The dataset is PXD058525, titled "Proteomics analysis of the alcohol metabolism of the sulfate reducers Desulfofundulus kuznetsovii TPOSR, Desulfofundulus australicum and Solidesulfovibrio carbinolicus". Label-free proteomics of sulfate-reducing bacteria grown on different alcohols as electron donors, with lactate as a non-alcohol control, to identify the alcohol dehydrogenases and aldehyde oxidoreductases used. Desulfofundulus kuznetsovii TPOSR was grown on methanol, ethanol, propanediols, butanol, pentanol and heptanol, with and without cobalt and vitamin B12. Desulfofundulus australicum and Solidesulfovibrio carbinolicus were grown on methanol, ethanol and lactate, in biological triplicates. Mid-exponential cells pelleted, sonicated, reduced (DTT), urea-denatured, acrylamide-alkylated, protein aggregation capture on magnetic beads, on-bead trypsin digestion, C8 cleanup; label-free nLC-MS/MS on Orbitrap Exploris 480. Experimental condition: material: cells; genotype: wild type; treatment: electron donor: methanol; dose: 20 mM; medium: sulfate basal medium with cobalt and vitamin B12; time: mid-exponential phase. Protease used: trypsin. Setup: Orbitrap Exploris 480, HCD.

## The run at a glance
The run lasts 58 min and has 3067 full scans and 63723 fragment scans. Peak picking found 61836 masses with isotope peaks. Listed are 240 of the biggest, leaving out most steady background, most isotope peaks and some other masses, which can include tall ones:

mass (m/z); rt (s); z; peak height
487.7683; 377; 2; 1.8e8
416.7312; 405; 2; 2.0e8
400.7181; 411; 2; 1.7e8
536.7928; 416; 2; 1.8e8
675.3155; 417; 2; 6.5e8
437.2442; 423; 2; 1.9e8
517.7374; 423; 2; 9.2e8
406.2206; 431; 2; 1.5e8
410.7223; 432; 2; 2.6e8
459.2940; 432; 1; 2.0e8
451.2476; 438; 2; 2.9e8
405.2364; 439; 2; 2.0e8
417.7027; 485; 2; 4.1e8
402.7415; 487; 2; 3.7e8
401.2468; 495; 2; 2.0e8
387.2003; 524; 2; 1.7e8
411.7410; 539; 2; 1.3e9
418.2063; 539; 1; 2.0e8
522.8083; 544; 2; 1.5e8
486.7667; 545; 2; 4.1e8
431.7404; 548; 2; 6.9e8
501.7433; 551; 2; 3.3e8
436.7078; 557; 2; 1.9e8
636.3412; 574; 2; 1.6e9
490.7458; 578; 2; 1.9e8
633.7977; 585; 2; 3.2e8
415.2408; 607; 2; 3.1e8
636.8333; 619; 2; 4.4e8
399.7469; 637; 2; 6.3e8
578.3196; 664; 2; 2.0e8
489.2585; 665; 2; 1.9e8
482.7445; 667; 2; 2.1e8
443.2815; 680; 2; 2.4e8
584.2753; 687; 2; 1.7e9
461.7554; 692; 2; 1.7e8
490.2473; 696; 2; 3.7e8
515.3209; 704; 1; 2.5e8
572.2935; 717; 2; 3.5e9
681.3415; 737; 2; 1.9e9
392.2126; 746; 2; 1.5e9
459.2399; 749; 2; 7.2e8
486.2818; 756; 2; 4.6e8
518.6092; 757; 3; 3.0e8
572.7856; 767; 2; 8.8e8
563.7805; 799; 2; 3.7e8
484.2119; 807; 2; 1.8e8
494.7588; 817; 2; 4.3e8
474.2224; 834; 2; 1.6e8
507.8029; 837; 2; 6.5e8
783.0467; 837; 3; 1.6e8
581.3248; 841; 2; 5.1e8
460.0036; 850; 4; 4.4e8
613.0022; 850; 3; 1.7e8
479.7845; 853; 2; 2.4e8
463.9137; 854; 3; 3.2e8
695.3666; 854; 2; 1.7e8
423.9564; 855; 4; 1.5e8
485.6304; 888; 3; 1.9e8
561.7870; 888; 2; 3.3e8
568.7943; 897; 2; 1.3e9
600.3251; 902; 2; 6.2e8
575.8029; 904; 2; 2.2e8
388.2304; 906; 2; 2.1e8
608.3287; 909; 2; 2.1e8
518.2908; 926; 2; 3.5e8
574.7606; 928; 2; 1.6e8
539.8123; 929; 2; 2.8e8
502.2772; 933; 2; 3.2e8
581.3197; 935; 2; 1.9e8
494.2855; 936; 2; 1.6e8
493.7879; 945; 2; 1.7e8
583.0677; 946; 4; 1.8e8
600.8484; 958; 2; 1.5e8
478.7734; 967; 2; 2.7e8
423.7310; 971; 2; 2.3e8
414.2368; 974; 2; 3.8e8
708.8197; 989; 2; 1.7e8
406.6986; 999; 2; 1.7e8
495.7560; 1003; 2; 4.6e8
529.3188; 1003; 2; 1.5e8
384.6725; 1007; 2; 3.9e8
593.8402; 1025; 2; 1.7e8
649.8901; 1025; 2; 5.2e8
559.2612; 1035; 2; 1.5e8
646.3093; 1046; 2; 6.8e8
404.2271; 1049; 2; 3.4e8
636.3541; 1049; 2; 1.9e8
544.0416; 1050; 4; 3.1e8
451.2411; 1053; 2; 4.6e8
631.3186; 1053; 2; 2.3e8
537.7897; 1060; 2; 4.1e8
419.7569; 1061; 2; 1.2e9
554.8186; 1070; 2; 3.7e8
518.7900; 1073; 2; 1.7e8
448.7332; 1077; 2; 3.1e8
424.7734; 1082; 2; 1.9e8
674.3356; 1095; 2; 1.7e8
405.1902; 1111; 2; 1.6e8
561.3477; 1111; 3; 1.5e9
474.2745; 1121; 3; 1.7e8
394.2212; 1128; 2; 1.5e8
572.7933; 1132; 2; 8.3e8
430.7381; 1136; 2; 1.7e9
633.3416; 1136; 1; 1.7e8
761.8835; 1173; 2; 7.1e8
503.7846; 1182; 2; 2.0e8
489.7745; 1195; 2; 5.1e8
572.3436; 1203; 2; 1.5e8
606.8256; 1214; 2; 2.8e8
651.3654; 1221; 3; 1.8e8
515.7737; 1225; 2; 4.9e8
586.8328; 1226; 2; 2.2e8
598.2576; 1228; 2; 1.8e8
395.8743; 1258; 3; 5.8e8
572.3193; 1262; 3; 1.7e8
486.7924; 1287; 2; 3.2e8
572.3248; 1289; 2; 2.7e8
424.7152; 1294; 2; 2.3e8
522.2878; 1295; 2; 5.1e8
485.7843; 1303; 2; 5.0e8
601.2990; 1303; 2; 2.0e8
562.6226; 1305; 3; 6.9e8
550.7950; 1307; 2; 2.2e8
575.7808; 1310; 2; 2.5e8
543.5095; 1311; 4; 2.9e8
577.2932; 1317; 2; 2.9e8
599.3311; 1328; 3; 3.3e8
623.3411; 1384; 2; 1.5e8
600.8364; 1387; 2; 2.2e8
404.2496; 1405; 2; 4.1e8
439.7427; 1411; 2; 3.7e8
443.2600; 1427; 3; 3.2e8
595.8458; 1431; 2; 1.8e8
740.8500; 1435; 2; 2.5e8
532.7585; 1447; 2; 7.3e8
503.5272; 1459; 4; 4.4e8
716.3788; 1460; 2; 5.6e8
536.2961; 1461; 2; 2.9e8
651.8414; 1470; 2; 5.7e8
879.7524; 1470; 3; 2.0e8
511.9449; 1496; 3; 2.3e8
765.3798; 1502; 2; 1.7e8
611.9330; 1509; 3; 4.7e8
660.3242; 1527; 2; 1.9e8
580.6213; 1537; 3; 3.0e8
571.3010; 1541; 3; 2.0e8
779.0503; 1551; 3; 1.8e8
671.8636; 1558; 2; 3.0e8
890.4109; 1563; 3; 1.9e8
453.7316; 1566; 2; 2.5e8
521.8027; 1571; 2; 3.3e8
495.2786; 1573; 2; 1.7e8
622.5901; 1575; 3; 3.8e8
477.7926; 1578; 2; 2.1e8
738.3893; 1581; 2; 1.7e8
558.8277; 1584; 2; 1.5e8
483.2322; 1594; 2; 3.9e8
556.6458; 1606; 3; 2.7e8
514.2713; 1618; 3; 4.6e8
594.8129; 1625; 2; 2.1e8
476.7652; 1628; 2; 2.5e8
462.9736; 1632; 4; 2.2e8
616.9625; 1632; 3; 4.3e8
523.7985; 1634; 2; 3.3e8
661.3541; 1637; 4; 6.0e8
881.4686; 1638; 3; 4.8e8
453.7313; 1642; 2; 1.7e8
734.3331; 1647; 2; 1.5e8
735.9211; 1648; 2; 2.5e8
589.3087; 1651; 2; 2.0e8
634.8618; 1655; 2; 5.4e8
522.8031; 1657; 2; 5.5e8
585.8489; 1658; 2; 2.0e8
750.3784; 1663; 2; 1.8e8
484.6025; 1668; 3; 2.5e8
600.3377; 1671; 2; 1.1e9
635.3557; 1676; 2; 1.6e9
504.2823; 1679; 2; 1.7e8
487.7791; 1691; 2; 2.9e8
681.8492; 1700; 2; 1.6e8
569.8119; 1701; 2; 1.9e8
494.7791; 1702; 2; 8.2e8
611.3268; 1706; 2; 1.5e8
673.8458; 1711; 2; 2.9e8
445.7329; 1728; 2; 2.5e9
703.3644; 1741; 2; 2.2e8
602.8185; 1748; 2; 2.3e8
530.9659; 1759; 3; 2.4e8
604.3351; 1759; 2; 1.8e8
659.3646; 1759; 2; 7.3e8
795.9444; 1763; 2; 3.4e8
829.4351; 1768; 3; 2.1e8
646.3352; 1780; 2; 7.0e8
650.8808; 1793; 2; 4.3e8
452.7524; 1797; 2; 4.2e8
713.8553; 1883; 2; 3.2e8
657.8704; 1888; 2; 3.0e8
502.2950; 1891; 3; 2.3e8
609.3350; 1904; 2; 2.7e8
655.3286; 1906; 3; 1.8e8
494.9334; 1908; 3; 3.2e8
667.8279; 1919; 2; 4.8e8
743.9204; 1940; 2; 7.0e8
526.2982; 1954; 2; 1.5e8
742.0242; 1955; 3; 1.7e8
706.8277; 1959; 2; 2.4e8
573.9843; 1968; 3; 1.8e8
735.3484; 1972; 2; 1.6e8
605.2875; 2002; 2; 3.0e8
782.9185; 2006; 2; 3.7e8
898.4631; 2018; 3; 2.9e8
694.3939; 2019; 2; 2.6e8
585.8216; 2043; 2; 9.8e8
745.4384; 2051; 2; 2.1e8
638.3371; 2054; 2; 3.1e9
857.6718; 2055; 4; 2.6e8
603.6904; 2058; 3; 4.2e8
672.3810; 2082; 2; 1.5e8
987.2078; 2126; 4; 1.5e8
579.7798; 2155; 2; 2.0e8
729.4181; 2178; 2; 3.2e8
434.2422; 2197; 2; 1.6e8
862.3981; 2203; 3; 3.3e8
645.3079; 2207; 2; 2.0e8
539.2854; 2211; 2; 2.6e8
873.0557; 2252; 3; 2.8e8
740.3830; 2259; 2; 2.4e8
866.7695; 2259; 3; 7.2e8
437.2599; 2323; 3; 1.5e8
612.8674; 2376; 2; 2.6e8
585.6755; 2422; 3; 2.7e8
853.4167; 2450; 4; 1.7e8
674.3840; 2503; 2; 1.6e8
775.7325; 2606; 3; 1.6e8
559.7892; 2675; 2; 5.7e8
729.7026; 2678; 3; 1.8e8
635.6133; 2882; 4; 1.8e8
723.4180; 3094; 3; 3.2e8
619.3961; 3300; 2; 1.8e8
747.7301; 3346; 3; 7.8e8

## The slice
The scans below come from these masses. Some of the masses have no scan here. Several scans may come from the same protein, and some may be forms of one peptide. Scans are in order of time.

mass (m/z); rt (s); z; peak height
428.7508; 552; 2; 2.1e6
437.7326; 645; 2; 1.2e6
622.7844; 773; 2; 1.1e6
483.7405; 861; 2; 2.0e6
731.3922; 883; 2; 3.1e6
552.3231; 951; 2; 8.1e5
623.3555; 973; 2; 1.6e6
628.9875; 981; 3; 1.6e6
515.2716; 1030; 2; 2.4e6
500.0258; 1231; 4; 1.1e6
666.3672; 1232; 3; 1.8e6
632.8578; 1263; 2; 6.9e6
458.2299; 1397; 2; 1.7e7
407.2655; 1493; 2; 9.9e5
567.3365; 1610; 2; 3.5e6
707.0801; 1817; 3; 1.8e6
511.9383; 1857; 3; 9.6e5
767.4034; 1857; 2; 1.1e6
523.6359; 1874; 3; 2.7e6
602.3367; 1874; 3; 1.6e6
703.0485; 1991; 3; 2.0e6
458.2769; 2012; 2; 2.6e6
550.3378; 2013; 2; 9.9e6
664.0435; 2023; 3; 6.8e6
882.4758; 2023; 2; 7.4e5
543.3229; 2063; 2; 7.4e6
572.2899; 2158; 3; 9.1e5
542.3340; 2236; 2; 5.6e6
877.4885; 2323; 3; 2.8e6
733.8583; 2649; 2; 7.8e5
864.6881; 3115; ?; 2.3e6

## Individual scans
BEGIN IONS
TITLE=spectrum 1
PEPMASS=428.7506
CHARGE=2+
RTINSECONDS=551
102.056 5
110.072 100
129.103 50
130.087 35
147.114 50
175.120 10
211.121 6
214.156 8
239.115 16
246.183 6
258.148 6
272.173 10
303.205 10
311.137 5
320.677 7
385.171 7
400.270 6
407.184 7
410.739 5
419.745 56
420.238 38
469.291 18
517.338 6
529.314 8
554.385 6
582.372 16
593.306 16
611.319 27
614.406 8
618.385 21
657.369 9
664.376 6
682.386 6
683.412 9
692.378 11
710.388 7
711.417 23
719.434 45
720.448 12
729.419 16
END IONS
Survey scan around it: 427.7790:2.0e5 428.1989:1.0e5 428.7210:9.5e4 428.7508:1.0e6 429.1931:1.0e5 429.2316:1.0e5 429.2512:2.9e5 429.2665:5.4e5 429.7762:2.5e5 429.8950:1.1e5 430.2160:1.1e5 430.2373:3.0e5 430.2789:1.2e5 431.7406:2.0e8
Peak identities: 110.072 immonium H, 419.745 p-H2O²⁺, 147.114 y1, 129.103 y1-H2O, 719.434 y7, 420.238 p-NH3²⁺, 130.087 y1-NH3, 611.319 b6, 618.385 y6, 239.115 b2, 593.306 b6-H2O, 692.378 b7-H2O, 303.205 y3, 710.388 b7, 246.183 y2, 211.121 a2, 517.338 y5
Putative peptide: HTTTLGVK (very high, 99%)

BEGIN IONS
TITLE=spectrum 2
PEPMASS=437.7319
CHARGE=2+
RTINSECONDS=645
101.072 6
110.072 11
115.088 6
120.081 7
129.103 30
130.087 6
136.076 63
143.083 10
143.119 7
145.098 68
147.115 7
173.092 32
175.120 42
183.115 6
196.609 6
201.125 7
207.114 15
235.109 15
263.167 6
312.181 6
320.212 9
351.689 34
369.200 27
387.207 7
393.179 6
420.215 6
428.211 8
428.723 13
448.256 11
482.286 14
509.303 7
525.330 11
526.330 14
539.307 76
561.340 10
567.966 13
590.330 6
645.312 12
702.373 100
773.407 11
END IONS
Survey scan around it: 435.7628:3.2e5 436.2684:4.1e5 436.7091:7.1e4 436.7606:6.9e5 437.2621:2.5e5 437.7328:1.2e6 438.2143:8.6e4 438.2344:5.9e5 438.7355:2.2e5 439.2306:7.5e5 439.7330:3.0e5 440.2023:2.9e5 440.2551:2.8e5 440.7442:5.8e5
Peak identities: 702.373 y6, 539.307 y5, 145.098 a2, 136.076 immonium Y, 175.120 y1, 351.689 y6²⁺, 173.092 b2, 369.200 y3, 207.114 internal AY-CO, 235.109 internal AY, 482.286 y4, 428.723 p-H2O²⁺, 773.407 y7, 110.072 immonium H, 387.207 y7²⁺, 312.181 y2, 393.179 b4
Putative peptide: TAYGIGHR (very high, 99%)

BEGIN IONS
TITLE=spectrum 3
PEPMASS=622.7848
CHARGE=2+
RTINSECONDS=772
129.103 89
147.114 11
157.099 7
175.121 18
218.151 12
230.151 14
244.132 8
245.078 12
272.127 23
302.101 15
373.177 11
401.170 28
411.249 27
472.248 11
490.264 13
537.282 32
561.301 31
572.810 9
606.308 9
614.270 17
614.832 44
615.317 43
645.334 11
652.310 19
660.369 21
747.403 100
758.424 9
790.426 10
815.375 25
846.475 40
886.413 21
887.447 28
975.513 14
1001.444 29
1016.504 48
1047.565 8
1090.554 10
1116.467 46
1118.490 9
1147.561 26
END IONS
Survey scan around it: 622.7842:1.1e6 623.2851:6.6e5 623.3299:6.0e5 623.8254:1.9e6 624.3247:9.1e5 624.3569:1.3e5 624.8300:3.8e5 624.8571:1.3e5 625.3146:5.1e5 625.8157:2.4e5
Peak identities: 1116.467 y9, 537.282 y4, 1001.444 y8, 815.375 y6, 886.413 y7, 652.310 y5, 175.121 y1, 614.270 p-NH3²⁺, 302.101 internal DDA, 244.132 b2
Putative peptide: KDDAYDYAQR (very high, 99%)

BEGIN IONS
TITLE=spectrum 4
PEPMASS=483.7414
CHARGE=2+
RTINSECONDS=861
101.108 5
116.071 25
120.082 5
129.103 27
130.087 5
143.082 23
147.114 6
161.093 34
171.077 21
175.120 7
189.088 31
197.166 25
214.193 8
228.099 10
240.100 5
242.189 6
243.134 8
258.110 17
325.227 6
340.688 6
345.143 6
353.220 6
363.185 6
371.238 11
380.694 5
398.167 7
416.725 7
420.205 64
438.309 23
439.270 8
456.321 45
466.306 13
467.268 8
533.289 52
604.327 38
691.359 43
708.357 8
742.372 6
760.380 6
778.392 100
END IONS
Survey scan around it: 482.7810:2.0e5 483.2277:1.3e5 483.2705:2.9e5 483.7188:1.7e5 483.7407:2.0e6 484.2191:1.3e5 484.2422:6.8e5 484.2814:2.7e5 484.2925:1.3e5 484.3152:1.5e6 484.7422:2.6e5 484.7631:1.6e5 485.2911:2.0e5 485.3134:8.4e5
Peak identities: 778.392 y8, 420.205 y4, 533.289 y5, 691.359 y7, 604.327 y6, 161.093 a2, 189.088 b2, 171.077 b2-H2O, 258.110 b3-H2O, 175.120 y1, 760.380 y8-H2O, 363.185 y3, 345.143 b4-H2O, 380.694 y8-H2O²⁺
Putative peptide: STSSALGMGR (very high, 99%)

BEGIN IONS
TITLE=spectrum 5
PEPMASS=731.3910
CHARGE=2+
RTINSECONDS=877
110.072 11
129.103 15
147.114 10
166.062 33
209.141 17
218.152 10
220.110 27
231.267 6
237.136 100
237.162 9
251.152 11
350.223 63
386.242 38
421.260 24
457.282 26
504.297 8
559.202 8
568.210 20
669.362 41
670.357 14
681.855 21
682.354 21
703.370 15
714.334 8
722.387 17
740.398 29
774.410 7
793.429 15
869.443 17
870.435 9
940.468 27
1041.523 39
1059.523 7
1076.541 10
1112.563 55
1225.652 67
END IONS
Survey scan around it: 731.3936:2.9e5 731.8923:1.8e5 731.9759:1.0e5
Peak identities: 237.136 b2, 1225.652 y13, 350.223 b3, 1112.563 y12, 669.362 y7, 1041.523 y11, 386.242 y4, 740.398 y8, 940.468 y10, 457.282 y5, 421.260 b4, 682.354 y14²⁺ isotope, 681.855 y14²⁺, 722.387 b7, 869.443 y9, 209.141 a2, 793.429 b8, 129.103 y1-H2O, 110.072 immonium H, 251.152 internal HL, 1076.541 b11, 218.152 y2, 147.114 y1, 504.297 b5-H2O
Putative peptide: VHLATAEAPDAPAAK (very high, 99%)

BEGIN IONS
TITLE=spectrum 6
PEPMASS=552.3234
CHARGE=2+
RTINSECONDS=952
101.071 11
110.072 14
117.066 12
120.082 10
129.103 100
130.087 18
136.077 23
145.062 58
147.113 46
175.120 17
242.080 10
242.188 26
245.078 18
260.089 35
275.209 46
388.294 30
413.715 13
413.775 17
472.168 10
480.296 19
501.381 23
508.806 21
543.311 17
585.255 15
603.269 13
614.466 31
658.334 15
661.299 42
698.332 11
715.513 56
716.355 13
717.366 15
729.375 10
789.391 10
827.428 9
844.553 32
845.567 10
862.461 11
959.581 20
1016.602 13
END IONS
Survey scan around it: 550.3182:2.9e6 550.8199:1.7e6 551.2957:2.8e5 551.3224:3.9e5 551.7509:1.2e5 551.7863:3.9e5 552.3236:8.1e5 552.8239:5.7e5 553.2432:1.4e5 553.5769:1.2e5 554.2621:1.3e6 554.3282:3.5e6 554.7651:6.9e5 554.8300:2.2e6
Peak identities: 129.103 y1-H2O, 145.062 b2, 715.513 y6, 275.209 y2, 147.113 y1, 260.089 b3, 844.553 y7, 614.466 y5, 388.294 y3, 242.188 internal IK, 501.381 y4, 508.806 y9²⁺, 959.581 y8, 480.296 y8²⁺, 245.078 internal DE, 130.087 y1-NH3, 413.775 y7-H2O²⁺, 543.311 p-H2O²⁺, 585.255 b6-H2O, 716.355 b7, 1016.602 y9, 603.269 b6, 117.066 a2, 698.332 b7-H2O, 242.080 b3-H2O, 472.168 b5-H2O
Putative peptide: SGDETLLIKK (very high, 99%)

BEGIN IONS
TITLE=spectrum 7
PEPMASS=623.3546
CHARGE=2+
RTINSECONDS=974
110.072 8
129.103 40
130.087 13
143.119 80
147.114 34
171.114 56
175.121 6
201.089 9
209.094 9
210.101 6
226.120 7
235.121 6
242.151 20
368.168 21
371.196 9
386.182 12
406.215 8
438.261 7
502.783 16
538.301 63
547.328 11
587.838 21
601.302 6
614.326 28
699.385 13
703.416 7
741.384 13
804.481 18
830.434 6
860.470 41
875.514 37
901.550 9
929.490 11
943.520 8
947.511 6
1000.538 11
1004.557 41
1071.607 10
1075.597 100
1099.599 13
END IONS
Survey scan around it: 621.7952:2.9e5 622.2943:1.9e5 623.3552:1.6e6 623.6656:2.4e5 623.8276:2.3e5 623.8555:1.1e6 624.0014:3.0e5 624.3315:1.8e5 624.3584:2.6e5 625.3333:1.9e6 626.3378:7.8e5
Peak identities: 1075.597 y10, 143.119 a2, 538.301 y10²⁺, 171.114 b2, 1004.557 y9, 129.103 y1-H2O, 875.514 y8, 147.114 y1, 587.838 y11²⁺, 242.151 b3, 804.481 y7, 502.783 y9²⁺, 1099.599 b11, 699.385 b7, 130.087 y1-NH3, 1000.538 b10, 547.328 y5, 1071.607 a11, 371.196 b4, 201.089 internal AE, 438.261 y8²⁺
Putative peptide: AVAEATRPFGVK (very high, 99%)

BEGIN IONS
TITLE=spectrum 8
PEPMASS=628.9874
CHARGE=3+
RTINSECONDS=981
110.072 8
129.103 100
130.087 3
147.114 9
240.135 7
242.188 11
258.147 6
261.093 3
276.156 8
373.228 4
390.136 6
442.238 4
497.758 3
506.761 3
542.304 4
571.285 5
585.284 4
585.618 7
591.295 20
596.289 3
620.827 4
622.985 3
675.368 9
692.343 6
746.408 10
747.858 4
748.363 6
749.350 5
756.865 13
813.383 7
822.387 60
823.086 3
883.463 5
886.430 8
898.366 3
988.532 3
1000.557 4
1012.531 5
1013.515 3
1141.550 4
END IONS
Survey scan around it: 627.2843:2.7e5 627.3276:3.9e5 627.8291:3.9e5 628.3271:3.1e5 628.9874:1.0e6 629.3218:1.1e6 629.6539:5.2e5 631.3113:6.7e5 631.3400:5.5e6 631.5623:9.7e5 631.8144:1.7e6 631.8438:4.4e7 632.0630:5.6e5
Peak identities: 129.103 y1-H2O, 822.387 y14²⁺, 591.295 y15³⁺, 756.865 y13²⁺, 242.188 b2, 746.408 y7, 147.114 y1, 675.368 y6, 110.072 immonium H, 886.430 y15²⁺, 276.156 y2, 813.383 y14-H2O²⁺, 390.136 internal MEE, 258.147 y2-H2O, 692.343 y12²⁺, 748.363 y13-H2O²⁺ isotope, 571.285 y10²⁺, 883.463 y8, 1141.550 y10, 373.228 b3, 747.858 y13-H2O²⁺, 442.238 y8²⁺, 622.985 p-H2O³⁺, 506.761 y9²⁺, 130.087 y1-NH3, 261.093 internal ME, 497.758 y9-H2O²⁺
Putative peptide: IKMEELEEHAAAKEEK (very high, 99%)

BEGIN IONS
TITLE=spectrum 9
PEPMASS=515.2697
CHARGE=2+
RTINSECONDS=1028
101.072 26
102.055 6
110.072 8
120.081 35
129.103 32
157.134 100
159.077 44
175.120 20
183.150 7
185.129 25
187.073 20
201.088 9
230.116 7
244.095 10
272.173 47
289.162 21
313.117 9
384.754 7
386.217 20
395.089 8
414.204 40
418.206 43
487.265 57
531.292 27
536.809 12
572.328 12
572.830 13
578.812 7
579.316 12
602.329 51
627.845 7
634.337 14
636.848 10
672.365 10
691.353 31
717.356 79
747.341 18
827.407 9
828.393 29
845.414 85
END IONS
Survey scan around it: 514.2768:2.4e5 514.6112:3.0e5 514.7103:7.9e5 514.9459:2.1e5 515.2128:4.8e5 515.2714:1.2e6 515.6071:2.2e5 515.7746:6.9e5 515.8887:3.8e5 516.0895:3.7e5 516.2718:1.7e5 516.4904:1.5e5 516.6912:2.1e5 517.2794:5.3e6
Peak identities: 157.134 a2, 845.414 y7, 717.356 y6, 602.329 y5, 159.077 internal DA-CO, 418.206 y3, 414.204 y7-H2O²⁺, 828.393 y7-NH3, 531.292 y4, 101.072 immonium Q, 185.129 b2, 289.162 y2, 175.120 y1, 187.073 internal DA, 244.095 internal QD, 827.407 y7-H2O, 102.055 immonium E
Putative peptide: AIQDAIENR (high, 90%)

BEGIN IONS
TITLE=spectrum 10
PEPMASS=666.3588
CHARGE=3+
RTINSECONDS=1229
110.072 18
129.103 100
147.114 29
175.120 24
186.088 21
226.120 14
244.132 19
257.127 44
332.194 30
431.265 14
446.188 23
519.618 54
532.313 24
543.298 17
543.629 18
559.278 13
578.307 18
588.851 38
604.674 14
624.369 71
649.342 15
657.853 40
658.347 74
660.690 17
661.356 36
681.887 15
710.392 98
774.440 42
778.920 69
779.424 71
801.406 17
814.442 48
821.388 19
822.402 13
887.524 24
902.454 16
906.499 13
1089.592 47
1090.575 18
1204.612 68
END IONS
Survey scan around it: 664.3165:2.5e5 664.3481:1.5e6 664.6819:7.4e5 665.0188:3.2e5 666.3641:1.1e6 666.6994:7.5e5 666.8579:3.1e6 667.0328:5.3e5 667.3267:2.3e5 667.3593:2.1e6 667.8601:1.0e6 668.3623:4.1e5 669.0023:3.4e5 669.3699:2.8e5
Peak identities: 710.392 y14²⁺, 779.424 y15²⁺ isotope, 624.369 y12²⁺, 778.920 y15²⁺, 814.442 y16²⁺, 257.127 b3, 588.851 y11²⁺, 175.120 y1, 186.088 b2, 821.388 b9, 578.307 b6, 110.072 immonium H, 660.690 p-NH3³⁺, 681.887 y13²⁺, 604.674 y18³⁺, 906.499 y18²⁺
Putative peptide: GQALAHGDAPPPALAEAVRR (high, 90%)
Apparently also in the isolation window: KDSDLLETVGQK/2 at m/z 666.86, with 147.114 y1, 244.132 b2, 332.194 y3, 431.265 y4, 446.188 b4, 532.313 y5, 559.278 b5, 661.356 y6, 774.440 y7, 801.406 b7, 887.524 y8, 902.454 b8, 1089.592 y10, 1204.612 y11

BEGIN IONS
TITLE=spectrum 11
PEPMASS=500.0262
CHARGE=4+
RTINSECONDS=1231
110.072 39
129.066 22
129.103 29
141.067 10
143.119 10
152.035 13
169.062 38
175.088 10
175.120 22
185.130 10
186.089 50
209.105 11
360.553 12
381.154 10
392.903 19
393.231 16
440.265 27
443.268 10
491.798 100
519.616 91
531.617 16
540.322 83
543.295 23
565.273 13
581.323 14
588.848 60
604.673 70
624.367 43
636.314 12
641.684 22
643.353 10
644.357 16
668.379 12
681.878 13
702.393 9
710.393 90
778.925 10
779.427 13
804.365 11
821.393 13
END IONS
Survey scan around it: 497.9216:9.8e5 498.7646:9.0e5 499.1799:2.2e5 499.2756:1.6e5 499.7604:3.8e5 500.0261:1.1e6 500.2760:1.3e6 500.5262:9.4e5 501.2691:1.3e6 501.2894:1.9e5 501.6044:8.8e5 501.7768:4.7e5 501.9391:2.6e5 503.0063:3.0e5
Same neutral mass as scan 10, at another charge and at about the same time. The peaks in common include scan 10's b9, y1, y11²⁺, y12²⁺, y13²⁺, y14²⁺, y15²⁺ and y18³⁺.
Peak identities: 491.798 y9²⁺, 519.616 y15³⁺, 710.393 y14²⁺, 540.322 y10²⁺, 604.673 y18³⁺, 588.848 y11²⁺, 186.089 b2, 624.367 y12²⁺, 110.072 immonium H, 169.062 b2-NH3, 543.295 y16³⁺, 175.120 y1, 392.903 y11³⁺, 779.427 y15²⁺ isotope, 681.878 y13²⁺, 821.393 b9, 360.553 y10³⁺, 804.365 b9-NH3, 209.105 internal AH, 185.130 internal AL, 778.925 y15²⁺, 381.154 internal AHGD, 443.268 y8²⁺
Putative peptide: GQALAHGDAPPPALAEAVRR (very high, 99%)

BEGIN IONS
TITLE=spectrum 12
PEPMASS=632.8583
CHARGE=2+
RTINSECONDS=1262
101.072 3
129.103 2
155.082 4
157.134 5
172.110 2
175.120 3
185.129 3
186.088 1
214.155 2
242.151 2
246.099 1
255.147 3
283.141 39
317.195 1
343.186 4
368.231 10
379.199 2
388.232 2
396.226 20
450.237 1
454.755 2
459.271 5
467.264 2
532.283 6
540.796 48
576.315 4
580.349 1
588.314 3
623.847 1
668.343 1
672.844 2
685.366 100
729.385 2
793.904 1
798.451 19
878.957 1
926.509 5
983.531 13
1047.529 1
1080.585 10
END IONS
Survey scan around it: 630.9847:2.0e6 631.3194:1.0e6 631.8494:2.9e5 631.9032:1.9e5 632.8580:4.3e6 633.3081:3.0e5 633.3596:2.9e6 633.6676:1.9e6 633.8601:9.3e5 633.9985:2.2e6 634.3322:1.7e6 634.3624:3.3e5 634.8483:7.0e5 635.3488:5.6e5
Peak identities: 685.366 y7, 540.796 y11²⁺, 283.141 internal PGQ, 396.226 internal PGQL, 798.451 y8, 983.531 y10, 1080.585 y11, 532.283 y11-NH3²⁺, 926.509 y9, 157.134 a2, 459.271 y5, 343.186 y7²⁺, 155.082 internal PG, 576.315 y12²⁺, 101.072 immonium Q, 185.129 b2, 175.120 y1, 588.314 y6, 388.232 y4, 214.155 internal QL-CO, 242.151 internal QL, 467.264 b5, 454.755 y9-H2O²⁺, 623.847 p-H2O²⁺, 580.349 b6, 668.343 y7-NH3, 317.195 y3, 450.237 b5-NH3, 186.088 internal GQ
Putative peptide: LAPGQLPEAAAAR (very high, 99%)

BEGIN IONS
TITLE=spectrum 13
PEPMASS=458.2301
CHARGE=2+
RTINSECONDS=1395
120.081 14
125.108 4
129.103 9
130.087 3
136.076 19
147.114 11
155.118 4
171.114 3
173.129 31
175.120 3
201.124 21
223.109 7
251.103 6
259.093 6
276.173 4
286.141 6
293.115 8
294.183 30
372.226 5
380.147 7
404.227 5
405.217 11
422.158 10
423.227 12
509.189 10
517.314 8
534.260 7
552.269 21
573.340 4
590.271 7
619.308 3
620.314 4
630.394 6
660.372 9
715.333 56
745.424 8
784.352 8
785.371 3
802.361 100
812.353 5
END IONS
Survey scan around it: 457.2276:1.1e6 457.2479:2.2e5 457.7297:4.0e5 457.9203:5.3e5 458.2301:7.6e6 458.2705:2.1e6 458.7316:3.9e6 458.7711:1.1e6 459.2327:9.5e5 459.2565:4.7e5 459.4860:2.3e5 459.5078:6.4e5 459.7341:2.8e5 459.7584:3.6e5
Peak identities: 802.361 y6, 715.333 y5, 173.129 a2, 294.183 y2, 552.269 y4, 201.124 b2, 136.076 immonium Y, 120.081 immonium F, 423.227 y3, 405.217 y3-H2O, 147.114 y1, 509.189 internal SYEE, 422.158 internal YEE, 129.103 y1-H2O, 784.352 y6-H2O, 293.115 internal YE, 223.109 internal SY-CO, 380.147 internal SYE, 534.260 y4-H2O, 251.103 internal SY, 259.093 internal EE, 276.173 y2-H2O, 130.087 y1-NH3
Putative peptide: LSYEEFK (very high, 99%)

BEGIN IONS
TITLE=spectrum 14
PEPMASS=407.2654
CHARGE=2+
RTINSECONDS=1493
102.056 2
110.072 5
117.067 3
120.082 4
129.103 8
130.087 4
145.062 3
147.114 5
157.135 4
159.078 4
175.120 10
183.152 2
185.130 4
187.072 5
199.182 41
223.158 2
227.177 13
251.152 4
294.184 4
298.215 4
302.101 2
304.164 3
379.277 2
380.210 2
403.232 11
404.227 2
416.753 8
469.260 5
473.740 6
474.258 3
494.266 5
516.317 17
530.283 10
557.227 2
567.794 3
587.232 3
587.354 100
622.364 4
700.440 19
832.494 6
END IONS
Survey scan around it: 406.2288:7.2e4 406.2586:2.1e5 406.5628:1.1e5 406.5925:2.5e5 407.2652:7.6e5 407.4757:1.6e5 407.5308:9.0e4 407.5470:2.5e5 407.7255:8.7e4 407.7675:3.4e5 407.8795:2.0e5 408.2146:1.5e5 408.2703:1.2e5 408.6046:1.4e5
Peak identities: 587.354 y5, 199.182 a2, 700.440 y6, 516.317 y4, 227.177 b2, 403.232 y3, 175.120 y1, 157.135 internal LA-CO, 298.215 b3, 185.130 internal LA, 294.184 y5²⁺, 304.164 y2, 102.056 immonium E
Putative peptide: LLALVER (low, 50%); alternatively LIALVER (low, 50%)
Mass alone cannot separate the I and L versions.

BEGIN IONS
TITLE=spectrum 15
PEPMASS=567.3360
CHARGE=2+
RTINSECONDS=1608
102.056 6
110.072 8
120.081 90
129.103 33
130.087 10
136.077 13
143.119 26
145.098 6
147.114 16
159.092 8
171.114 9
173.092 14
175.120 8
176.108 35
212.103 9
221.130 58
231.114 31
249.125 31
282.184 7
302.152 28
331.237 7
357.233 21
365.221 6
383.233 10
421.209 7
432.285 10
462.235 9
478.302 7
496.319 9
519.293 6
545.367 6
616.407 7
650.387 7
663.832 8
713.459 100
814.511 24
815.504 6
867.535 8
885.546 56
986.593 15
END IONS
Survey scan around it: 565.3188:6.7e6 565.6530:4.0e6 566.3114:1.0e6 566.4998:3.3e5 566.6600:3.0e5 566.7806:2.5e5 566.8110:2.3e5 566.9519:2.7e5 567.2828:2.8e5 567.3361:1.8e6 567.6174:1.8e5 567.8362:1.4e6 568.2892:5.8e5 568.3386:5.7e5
Peak identities: 713.459 y7, 120.081 immonium F, 221.130 a2, 885.546 y9, 129.103 y1-H2O, 231.114 b2-H2O, 249.125 b2, 302.152 b3-H2O, 814.511 y8, 357.233 y7²⁺, 147.114 y1, 986.593 y10, 173.092 internal TA, 383.233 internal TPAL, 130.087 y1-NH3, 432.285 y4, 496.319 internal PALTL, 867.535 y9-H2O, 616.407 y6, 331.237 y3, 282.184 internal PAL, 421.209 b4, 545.367 y5, 145.098 internal TA-CO
Putative peptide: FTATPALTLAK (very high, 99%)

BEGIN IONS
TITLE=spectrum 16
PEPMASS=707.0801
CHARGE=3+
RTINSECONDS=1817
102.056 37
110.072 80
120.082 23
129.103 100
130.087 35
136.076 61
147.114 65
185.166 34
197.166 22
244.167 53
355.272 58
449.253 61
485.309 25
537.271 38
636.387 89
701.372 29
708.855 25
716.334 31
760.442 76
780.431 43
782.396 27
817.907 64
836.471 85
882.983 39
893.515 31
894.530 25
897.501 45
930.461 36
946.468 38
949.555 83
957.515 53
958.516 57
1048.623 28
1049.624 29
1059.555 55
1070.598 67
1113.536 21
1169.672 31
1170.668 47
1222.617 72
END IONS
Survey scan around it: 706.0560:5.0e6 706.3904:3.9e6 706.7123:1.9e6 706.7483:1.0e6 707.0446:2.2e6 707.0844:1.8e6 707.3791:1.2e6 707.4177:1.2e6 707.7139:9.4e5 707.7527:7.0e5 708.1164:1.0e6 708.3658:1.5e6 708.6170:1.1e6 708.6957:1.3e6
Peak identities: 129.103 y1-H2O, 636.387 y6, 836.471 y8, 949.555 y9, 110.072 immonium H, 1070.598 b10, 147.114 y1, 355.272 b3, 958.516 b9 isotope, 957.515 b9, 1170.668 b11 isotope, 102.056 immonium E, 130.087 y1-NH3, 1169.672 b11, 1049.624 y10 isotope, 1048.623 y10
Putative peptide: KLIPGMTSELVIEAPHIAAK selected as M+1 (high, 90%)

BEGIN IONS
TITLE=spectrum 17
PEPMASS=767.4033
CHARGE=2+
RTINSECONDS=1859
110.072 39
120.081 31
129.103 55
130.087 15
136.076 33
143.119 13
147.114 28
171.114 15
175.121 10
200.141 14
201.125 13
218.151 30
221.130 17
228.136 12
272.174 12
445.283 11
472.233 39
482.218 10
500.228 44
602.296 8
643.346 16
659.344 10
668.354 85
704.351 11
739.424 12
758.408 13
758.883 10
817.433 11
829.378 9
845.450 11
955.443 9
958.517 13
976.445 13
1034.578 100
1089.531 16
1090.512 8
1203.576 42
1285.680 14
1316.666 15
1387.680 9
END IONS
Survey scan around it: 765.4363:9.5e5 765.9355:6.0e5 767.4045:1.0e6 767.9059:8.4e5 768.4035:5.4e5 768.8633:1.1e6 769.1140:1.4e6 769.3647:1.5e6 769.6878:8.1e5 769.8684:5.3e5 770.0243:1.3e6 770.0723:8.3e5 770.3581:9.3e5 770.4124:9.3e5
Peak identities: 1034.578 y9, 129.103 y1-H2O, 500.228 b5, 1203.576 b11, 472.233 a5, 110.072 immonium H, 120.081 immonium F, 218.151 y2, 147.114 y1, 221.130 a2, 1089.531 b10, 643.346 y12²⁺, 1316.666 b12, 130.087 y1-NH3, 200.141 y2-H2O, 1285.680 y12, 976.445 b9, 758.408 p-H2O²⁺, 201.125 y2-NH3, 228.136 internal LN, 445.283 y4, 704.351 internal PMTFLN, 482.218 b5-H2O, 758.883 p-NH3²⁺, 829.378 b8, 1387.680 b13, 602.296 b11²⁺
Putative peptide: TFGGHPMTFLNIAK (very high, 99%)

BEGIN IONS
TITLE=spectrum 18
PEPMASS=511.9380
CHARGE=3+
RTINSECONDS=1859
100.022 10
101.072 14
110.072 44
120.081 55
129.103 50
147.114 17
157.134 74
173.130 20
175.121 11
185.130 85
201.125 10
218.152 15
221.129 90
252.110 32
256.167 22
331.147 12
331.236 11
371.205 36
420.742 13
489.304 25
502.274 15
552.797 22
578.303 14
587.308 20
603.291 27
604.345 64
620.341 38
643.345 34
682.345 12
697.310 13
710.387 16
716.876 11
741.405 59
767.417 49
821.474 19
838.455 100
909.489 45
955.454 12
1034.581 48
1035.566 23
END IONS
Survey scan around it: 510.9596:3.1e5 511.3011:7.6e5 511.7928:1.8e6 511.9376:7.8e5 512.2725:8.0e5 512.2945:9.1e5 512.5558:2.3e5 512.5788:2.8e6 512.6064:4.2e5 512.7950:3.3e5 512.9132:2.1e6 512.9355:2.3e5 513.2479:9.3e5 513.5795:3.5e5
The same neutral mass as scan 17, in a different charge state and at about the same time. Shared peaks include scan 17's y1, y2, y9 and y12²⁺.
Peak identities: 221.129 a2, 120.081 immonium F, 129.103 y1-H2O, 1034.581 y9, 110.072 immonium H, 643.345 y12²⁺, 252.110 internal GGH, 147.114 y1, 218.152 y2, 331.236 y3, 716.876 y13²⁺, 201.125 y2-NH3
Putative peptide: TFGGHPMTFLNIAK (high, 90%)
Apparently also in the isolation window: LAAFMASLAK/2 at m/z 511.79, with 185.130 b2, 256.167 b3, 489.304 y5, 767.417 y7, 838.455 y8, 909.489 y9

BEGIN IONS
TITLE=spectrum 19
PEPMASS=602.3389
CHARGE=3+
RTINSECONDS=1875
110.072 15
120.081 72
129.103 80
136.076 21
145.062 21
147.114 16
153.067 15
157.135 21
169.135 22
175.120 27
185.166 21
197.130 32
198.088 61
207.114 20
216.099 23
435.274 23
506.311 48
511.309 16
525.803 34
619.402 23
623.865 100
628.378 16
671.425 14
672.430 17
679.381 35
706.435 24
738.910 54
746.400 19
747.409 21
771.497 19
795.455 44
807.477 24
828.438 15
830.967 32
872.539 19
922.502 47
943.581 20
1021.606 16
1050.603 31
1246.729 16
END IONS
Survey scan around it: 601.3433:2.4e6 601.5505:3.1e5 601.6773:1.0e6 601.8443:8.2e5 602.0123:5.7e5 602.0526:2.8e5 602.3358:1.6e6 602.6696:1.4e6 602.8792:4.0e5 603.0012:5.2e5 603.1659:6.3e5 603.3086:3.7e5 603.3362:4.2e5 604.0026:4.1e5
Peak identities: 623.865 y11²⁺, 120.081 immonium F, 198.088 b3-H2O, 738.910 y13²⁺, 506.311 y4, 922.502 y8, 795.455 y14²⁺, 679.381 y12-H2O²⁺, 525.803 y9²⁺, 197.130 internal PV, 830.967 y15²⁺, 1050.603 y9, 175.120 y1, 807.477 y7, 706.435 y6, 216.099 b3, 619.402 y5, 435.274 y3, 169.135 internal PV-CO, 145.062 b2, 1246.729 y11
Putative peptide: GSALTEPVKDTSLAIFR (very high, 99%)

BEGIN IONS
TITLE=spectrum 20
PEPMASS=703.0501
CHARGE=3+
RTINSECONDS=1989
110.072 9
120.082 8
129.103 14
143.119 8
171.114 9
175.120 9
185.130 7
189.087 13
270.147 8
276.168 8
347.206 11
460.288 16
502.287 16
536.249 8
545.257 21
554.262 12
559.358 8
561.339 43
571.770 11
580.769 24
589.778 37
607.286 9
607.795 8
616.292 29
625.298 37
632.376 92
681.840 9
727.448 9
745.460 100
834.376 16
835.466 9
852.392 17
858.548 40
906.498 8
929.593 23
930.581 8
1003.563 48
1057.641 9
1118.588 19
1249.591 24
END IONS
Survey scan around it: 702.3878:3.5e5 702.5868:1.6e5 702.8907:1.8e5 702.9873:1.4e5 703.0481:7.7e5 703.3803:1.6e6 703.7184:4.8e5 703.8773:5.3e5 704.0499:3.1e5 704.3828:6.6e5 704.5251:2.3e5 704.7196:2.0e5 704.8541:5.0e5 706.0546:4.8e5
Peak identities: 745.460 y7, 632.376 y6, 561.339 y5, 858.548 y8, 625.298 b14²⁺, 589.778 b13²⁺, 616.292 b14-H2O²⁺, 1249.591 b14, 580.769 b13-H2O²⁺, 929.593 y9, 545.257 b12-H2O²⁺, 852.392 b9, 460.288 y4, 834.376 b9-H2O, 554.262 b12²⁺, 347.206 y3, 110.072 immonium H, 175.120 y1, 727.448 y7-H2O, 1057.641 y11, 681.840 b15²⁺, 276.168 y2, 536.249 internal PHEAT, 185.130 internal AI
Putative peptide: GGTPHEATTPTGAAILATLATR (very high, 99%)

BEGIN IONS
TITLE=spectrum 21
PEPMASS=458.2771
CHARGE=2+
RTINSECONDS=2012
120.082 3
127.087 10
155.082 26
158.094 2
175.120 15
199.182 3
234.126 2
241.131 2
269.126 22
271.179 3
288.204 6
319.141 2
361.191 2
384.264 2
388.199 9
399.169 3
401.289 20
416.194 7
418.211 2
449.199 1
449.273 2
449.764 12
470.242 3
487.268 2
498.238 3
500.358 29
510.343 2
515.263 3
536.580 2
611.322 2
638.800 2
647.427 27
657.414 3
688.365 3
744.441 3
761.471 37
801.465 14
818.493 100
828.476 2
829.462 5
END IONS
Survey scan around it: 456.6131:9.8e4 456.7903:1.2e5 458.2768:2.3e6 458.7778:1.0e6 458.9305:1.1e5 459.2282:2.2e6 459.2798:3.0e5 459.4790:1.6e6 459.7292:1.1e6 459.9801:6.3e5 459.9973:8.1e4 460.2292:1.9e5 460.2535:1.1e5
Peak identities: 818.493 y7, 761.471 y6, 500.358 y4, 647.427 y5, 155.082 b2, 269.126 b3, 401.289 y3, 175.120 y1, 801.465 y7-NH3, 449.764 p-NH3²⁺, 127.087 a2, 388.199 a4, 416.194 b4, 288.204 y2, 120.082 immonium F, 271.179 y2-NH3, 744.441 y6-NH3, 399.169 b4-NH3, 515.263 b5, 498.238 b5-NH3, 361.191 internal NFV, 384.264 y3-NH3, 241.131 a3, 158.094 y1-NH3, 319.141 internal GNF, 418.211 internal GNFV, 449.273 p-H2O²⁺, 611.322 b6-NH3, 487.268 a5
Putative peptide: PGNFVILR (very high, 99%)

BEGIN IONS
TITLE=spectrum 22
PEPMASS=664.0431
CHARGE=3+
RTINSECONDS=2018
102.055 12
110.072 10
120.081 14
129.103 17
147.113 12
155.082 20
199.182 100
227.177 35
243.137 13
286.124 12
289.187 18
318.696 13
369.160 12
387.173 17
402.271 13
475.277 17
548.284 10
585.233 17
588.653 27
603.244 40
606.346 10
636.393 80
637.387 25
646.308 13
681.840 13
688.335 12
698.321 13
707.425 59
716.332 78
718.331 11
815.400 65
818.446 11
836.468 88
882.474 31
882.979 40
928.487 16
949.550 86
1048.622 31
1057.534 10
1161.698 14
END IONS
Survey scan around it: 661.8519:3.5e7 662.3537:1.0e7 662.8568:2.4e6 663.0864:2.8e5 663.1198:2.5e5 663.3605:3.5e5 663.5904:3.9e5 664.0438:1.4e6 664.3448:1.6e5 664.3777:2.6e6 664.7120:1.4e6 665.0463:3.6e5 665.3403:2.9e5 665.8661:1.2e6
Peak identities: 199.182 a2, 836.468 y8, 949.550 y9, 636.393 y6, 707.425 y7, 882.979 y17²⁺ isotope, 603.244 internal PGMTSE, 227.177 b2, 1048.622 y10, 882.474 y17²⁺, 588.653 y17³⁺, 155.082 internal PG, 289.187 y3, 387.173 internal PGMT, 475.277 y9²⁺, 129.103 y1-H2O, 1161.698 y11, 243.137 internal EL, 402.271 y4, 318.696 y6²⁺, 102.055 immonium E, 147.113 y1, 286.124 internal PGM, 818.446 y8-H2O, 110.072 immonium H
Putative peptide: LIPGMTSELVIEAPHIAAK (very high, 99%)

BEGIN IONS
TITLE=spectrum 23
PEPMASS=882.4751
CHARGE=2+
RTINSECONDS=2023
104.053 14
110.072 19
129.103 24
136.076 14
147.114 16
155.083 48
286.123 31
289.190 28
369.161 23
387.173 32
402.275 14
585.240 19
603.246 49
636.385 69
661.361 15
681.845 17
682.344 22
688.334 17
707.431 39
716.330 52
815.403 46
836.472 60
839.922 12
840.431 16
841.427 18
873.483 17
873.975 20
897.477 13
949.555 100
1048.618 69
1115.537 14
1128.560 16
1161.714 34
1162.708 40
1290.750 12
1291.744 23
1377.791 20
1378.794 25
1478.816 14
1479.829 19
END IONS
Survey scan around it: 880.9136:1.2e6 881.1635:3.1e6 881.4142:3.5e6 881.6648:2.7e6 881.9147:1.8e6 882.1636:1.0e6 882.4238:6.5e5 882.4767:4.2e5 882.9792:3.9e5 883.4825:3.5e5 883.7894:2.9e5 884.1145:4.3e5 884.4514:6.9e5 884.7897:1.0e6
Against scan 22, the neutral mass is about 226.17 Da lighter. The two peak together, so the shorter may have broken off the longer in the ion source. Shared peaks include that scan's y3, y4, y6, y7, y8, y9, y10 and y11.
Peak identities: 949.555 y9, 1048.618 y10, 636.385 y6, 836.472 y8, 716.330 b7, 603.246 b6, 155.083 b2, 815.403 b8, 1162.708 y11 isotope, 707.431 y7, 1161.714 y11, 387.173 b4, 286.123 b3, 289.190 y3, 1378.794 y13 isotope, 129.103 y1-H2O, 369.161 b4-H2O, 682.344 b13²⁺ isotope, 873.975 p-NH3²⁺, 1377.791 y13, 585.240 b6-H2O, 1479.829 y14 isotope, 110.072 immonium H, 688.334 a7, 681.845 b13²⁺, 873.483 p-H2O²⁺, 1128.560 b11, 147.114 y1, 104.053 immonium M, 1478.816 y14, 402.275 y4, 1290.750 y12
Putative peptide: PGMTSELVIEAPHIAAK (very high, 99%)

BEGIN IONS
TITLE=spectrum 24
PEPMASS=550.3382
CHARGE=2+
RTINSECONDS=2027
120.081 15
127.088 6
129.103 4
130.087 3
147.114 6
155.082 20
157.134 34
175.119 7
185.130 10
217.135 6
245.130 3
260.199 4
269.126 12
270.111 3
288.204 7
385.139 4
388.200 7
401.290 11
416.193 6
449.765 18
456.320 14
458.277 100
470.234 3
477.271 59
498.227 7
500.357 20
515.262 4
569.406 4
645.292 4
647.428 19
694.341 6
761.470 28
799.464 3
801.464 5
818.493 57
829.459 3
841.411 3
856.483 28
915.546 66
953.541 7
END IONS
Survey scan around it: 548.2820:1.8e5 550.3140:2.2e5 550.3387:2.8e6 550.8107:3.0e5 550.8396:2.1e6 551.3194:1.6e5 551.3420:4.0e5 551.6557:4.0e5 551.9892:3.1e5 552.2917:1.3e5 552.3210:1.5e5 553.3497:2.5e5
Against scan 21, the neutral mass is about 184.12 Da heavier. The two peak together, so the shorter may have broken off the longer in the ion source. The peaks in common include that scan's y1, y2, y3, y4, y5, y6 and y7.
Peak identities: 458.277 y8²⁺, 915.546 y8, 818.493 y7, 157.134 a2, 761.470 y6, 500.357 y4, 155.082 internal PG, 647.428 y5, 449.765 y8-NH3²⁺, 120.081 immonium F, 269.126 internal PGN, 401.290 y3, 185.130 b2, 288.204 y2, 175.119 y1, 127.088 internal PG-CO, 416.193 internal PGNF, 801.464 y7-NH3, 515.262 internal PGNFV
Putative peptide: ALPGNFVILR (very high, 99%)

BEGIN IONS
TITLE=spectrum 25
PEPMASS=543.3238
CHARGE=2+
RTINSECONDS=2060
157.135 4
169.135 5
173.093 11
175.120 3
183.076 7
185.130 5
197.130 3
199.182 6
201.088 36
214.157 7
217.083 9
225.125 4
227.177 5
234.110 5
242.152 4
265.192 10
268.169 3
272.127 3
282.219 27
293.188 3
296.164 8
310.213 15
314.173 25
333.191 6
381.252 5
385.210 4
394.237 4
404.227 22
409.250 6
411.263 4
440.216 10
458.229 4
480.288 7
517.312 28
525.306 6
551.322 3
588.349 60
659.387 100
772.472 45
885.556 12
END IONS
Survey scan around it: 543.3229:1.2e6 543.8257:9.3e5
Peak identities: 659.387 y7, 588.349 y6, 772.472 y8, 201.088 b2, 517.312 y5, 314.173 b3, 404.227 y4, 885.556 y9, 173.093 a2, 296.164 b3-H2O, 183.076 b2-H2O, 480.288 b5-H2O, 409.250 b4-H2O, 333.191 y3, 199.182 internal LL-CO, 185.130 internal AL, 227.177 internal LL, 157.135 internal AL-CO, 175.120 y1, 551.322 b6-H2O
Putative peptide: EALLAALATGR (very high, 99%)

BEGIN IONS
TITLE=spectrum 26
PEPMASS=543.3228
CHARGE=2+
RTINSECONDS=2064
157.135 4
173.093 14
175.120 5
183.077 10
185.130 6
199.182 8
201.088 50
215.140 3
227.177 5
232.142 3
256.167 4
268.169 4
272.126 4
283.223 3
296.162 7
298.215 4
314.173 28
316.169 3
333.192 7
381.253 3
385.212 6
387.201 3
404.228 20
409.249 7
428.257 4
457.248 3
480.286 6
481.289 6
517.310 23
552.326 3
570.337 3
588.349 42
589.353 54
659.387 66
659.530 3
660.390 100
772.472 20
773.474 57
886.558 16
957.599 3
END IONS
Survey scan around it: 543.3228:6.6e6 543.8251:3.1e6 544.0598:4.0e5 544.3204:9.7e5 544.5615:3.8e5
Same precursor as scan 25 and at about the same time. The peaks in common include scan 25's b3, y1, y3, y4, y5, y6, y7 and y8.
Peak identities: 659.387 y7, 201.088 b2, 588.349 y6, 314.173 b3, 517.310 y5, 772.472 y8, 404.228 y4, 173.093 a2, 183.077 b2-H2O, 199.182 internal LL-CO, 333.192 y3, 296.162 b3-H2O, 409.249 b4-H2O, 185.130 internal AL, 480.286 b5-H2O, 227.177 internal LL, 175.120 y1, 157.135 internal AL-CO, 298.215 internal ALL, 256.167 internal LAA, 232.142 y2, 387.201 y4-NH3, 570.337 y6-H2O
Putative peptide: EALLAALATGR (very high, 99%)

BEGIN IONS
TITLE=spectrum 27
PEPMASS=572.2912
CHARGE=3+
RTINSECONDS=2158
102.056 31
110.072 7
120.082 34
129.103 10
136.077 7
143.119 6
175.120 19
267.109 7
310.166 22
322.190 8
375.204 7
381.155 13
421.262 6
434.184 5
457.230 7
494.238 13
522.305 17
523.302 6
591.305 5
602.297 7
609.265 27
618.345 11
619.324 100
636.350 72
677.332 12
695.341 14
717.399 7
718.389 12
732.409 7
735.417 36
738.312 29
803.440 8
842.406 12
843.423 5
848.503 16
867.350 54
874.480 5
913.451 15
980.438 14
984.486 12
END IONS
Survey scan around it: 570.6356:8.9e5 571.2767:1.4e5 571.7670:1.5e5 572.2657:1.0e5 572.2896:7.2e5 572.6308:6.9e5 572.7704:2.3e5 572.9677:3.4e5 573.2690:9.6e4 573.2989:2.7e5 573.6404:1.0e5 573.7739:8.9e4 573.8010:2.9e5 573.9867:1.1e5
Peak identities: 619.324 y5-NH3, 636.350 y5, 867.350 b8, 735.417 y6, 120.082 immonium F, 102.056 immonium E, 738.312 b7, 609.265 b6, 310.166 y5-NH3²⁺, 175.120 y1, 522.305 y4, 848.503 y7, 980.438 b9, 494.238 b5, 381.155 b4, 718.389 y6-NH3, 618.345 y5-H2O, 322.190 y2, 602.297 y10-H2O²⁺, 110.072 immonium H, 717.399 y6-H2O, 421.262 y3, 434.184 b8²⁺
Putative peptide: HGADIDEELVNTVFR (very high, 99%)

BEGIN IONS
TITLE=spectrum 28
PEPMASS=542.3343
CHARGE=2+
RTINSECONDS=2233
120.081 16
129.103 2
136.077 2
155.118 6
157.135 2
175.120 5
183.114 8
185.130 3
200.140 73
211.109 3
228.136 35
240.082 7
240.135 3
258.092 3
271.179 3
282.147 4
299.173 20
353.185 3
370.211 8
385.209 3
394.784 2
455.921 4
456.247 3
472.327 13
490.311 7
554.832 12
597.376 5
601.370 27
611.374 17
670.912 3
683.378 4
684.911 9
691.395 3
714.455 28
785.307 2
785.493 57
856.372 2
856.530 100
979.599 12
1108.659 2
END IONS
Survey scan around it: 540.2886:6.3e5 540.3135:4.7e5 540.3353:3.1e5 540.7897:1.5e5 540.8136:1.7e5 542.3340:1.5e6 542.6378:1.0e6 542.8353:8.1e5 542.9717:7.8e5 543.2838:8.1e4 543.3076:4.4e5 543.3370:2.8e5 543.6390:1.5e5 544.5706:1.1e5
Peak identities: 856.530 y8, 200.140 a2, 785.493 y7, 228.136 b2, 714.455 y6, 601.370 y5, 299.173 b3, 472.327 y4, 370.211 b4, 175.120 y1, 282.147 b3-NH3, 683.378 b7, 211.109 b2-NH3, 271.179 a3, 353.185 b4-NH3, 185.130 internal LA, 385.209 internal AAIE, 157.135 internal LA-CO
Putative peptide: NLAAIEAIIR (very high, 99%)

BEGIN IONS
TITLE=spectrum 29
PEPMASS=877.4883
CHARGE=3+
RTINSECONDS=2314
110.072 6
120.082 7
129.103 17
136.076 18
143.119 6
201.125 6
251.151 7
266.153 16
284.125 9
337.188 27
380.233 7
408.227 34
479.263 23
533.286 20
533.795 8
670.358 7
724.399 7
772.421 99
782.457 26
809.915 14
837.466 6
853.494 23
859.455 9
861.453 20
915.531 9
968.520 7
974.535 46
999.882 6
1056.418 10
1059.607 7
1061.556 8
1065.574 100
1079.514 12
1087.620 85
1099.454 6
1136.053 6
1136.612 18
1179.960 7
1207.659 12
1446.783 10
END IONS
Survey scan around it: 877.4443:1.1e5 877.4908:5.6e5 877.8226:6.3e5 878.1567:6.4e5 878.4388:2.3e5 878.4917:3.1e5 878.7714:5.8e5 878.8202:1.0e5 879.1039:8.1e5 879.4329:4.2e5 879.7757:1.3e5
Peak identities: 1065.574 y10, 772.421 y16²⁺, 1087.620 b10, 974.535 b9, 408.227 internal PPAAA, 337.188 internal PPAA, 782.457 y7, 479.263 internal PPAAAA, 853.494 y8, 861.453 b8, 533.286 y10²⁺, 1136.612 y11, 266.153 internal PPA, 1207.659 y12, 1446.783 y15, 284.125 internal APD, 968.520 y9, 251.151 b2, 110.072 immonium H
Putative peptide: IHPVDLDALLPPAAAAPDAPALTQPR (high, 90%)

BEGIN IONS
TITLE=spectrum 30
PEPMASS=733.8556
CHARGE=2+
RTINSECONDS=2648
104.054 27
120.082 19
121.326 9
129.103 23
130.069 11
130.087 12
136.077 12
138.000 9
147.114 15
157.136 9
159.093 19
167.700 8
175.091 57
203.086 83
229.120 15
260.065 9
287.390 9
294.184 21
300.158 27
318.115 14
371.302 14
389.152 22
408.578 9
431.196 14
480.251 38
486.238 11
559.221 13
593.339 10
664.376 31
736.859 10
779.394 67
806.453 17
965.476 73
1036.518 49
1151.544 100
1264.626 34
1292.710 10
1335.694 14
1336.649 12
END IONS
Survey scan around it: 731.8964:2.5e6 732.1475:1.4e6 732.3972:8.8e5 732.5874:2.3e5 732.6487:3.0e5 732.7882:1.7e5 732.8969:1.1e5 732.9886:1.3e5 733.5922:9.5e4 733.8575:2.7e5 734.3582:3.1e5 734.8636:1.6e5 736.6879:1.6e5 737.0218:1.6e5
Peak identities: 1151.544 y10, 203.086 b2, 965.476 y8, 779.394 y7, 175.091 a2, 1036.518 y9, 480.251 y4, 1264.626 y11, 664.376 y6, 104.054 immonium M, 300.158 internal AID, 129.103 y1-H2O, 294.184 y2, 159.093 immonium W, 120.082 immonium F, 229.120 internal ID, 147.114 y1, 431.196 b4, 1335.694 y12, 130.087 y1-NH3, 486.238 internal IDAW, 593.339 y5
Putative peptide: MAIDAWDALGEFK (very high, 99%)

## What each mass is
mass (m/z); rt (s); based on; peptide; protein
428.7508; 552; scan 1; HTTTLGVK; larC
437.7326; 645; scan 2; TAYGIGHR; larC
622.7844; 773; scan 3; KDDAYDYAQR; Uncharacterized protein (A0A4P6HHW1)
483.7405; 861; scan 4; STSSALGMGR; Uncharacterized protein (A0A4P6HHW1)
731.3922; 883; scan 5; VHLATAEAPDAPAAK; larC
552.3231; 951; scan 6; SGDETLLIKK; Uncharacterized protein (A0A4P6HHW1)
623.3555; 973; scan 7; AVAEATRPFGVK; Sulfide/dihydroorotate dehydrogenase-like FAD/NAD-binding protein (A0A4P6HHU1)
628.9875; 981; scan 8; IKMEELEEHAAAKEEK; Uncharacterized protein (A0A4P6HHW1)
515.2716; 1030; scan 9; AIQDAIENR; Uncharacterized protein (A0A4P6HHW1)
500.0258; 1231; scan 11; GQALAHGDAPPPALAEAVRR; Histidine kinase (A0A4P6HG38)
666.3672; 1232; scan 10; GQALAHGDAPPPALAEAVRR; Histidine kinase (A0A4P6HG38)
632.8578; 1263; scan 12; LAPGQLPEAAAAR; Histidine kinase (A0A4P6HG38)
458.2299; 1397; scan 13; LSYEEFK; Sulfide/dihydroorotate dehydrogenase-like FAD/NAD-binding protein (A0A4P6HHU1)
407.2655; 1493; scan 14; LLALVER (I or L uncertain); Histidine kinase (A0A4P6HG38)
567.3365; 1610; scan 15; FTATPALTLAK; larC
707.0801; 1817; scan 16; KLIPGMTSELVIEAPHIAAK selected as M+1; Sulfide/dihydroorotate dehydrogenase-like FAD/NAD-binding protein (A0A4P6HHU1)
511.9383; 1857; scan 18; TFGGHPMTFLNIAK; Uncharacterized protein (A0A4P6HHW1)
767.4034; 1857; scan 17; TFGGHPMTFLNIAK; Uncharacterized protein (A0A4P6HHW1)
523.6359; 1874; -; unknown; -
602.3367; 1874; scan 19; GSALTEPVKDTSLAIFR; larC
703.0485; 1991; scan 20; GGTPHEATTPTGAAILATLATR; larC
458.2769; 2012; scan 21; PGNFVILR; Sulfide/dihydroorotate dehydrogenase-like FAD/NAD-binding protein (A0A4P6HHU1)
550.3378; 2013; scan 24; ALPGNFVILR; Sulfide/dihydroorotate dehydrogenase-like FAD/NAD-binding protein (A0A4P6HHU1)
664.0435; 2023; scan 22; LIPGMTSELVIEAPHIAAK; Sulfide/dihydroorotate dehydrogenase-like FAD/NAD-binding protein (A0A4P6HHU1)
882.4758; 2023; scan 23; PGMTSELVIEAPHIAAK; Sulfide/dihydroorotate dehydrogenase-like FAD/NAD-binding protein (A0A4P6HHU1)
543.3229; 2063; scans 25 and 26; EALLAALATGR; Histidine kinase (A0A4P6HG38)
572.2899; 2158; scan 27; HGADIDEELVNTVFR; Histidine kinase (A0A4P6HG38)
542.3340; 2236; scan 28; NLAAIEAIIR; larC
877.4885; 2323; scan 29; IHPVDLDALLPPAAAAPDAPALTQPR; Histidine kinase (A0A4P6HG38)
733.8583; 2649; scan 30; MAIDAWDALGEFK; Uncharacterized protein (A0A4P6HHW1)
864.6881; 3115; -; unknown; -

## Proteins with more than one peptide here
- Scans 1, 2, 5, 15, 19, 20 and 28: 7 peptides of Putative nickel insertion protein (larC, A0A4P6HIT6, Solidesulfovibrio carbinolicus). These scans cover residues 158-184, 268-308, 318-332 and 402-409 of its 481 residues.
- Scans 3, 4, 6, 8, 9, 17, 18 and 30: 7 peptides of Uncharacterized protein (C3Y92_03600, A0A4P6HHW1, Solidesulfovibrio carbinolicus). These scans cover residues 49-58, 97-106, 112-127, 206-218, 230-243, 251-260 and 273-281 of its 281 residues.
- Scans 7, 13, 16, 21, 22, 23 and 24: 7 peptides of Sulfide/dihydroorotate dehydrogenase-like FAD/NAD-binding protein (C3Y92_04745, A0A4P6HHU1, Solidesulfovibrio carbinolicus). These scans cover residues 10-39, 198-209 and 269-275 of its 283 residues.
- Scans 10, 11, 12, 14, 25, 26, 27 and 29: 6 peptides of Histidine kinase (C3Y92_01650, A0A4P6HG38, Solidesulfovibrio carbinolicus). These scans cover residues 33-47, 100-106, 248-273, 291-314 and 345-364 of its 387 residues.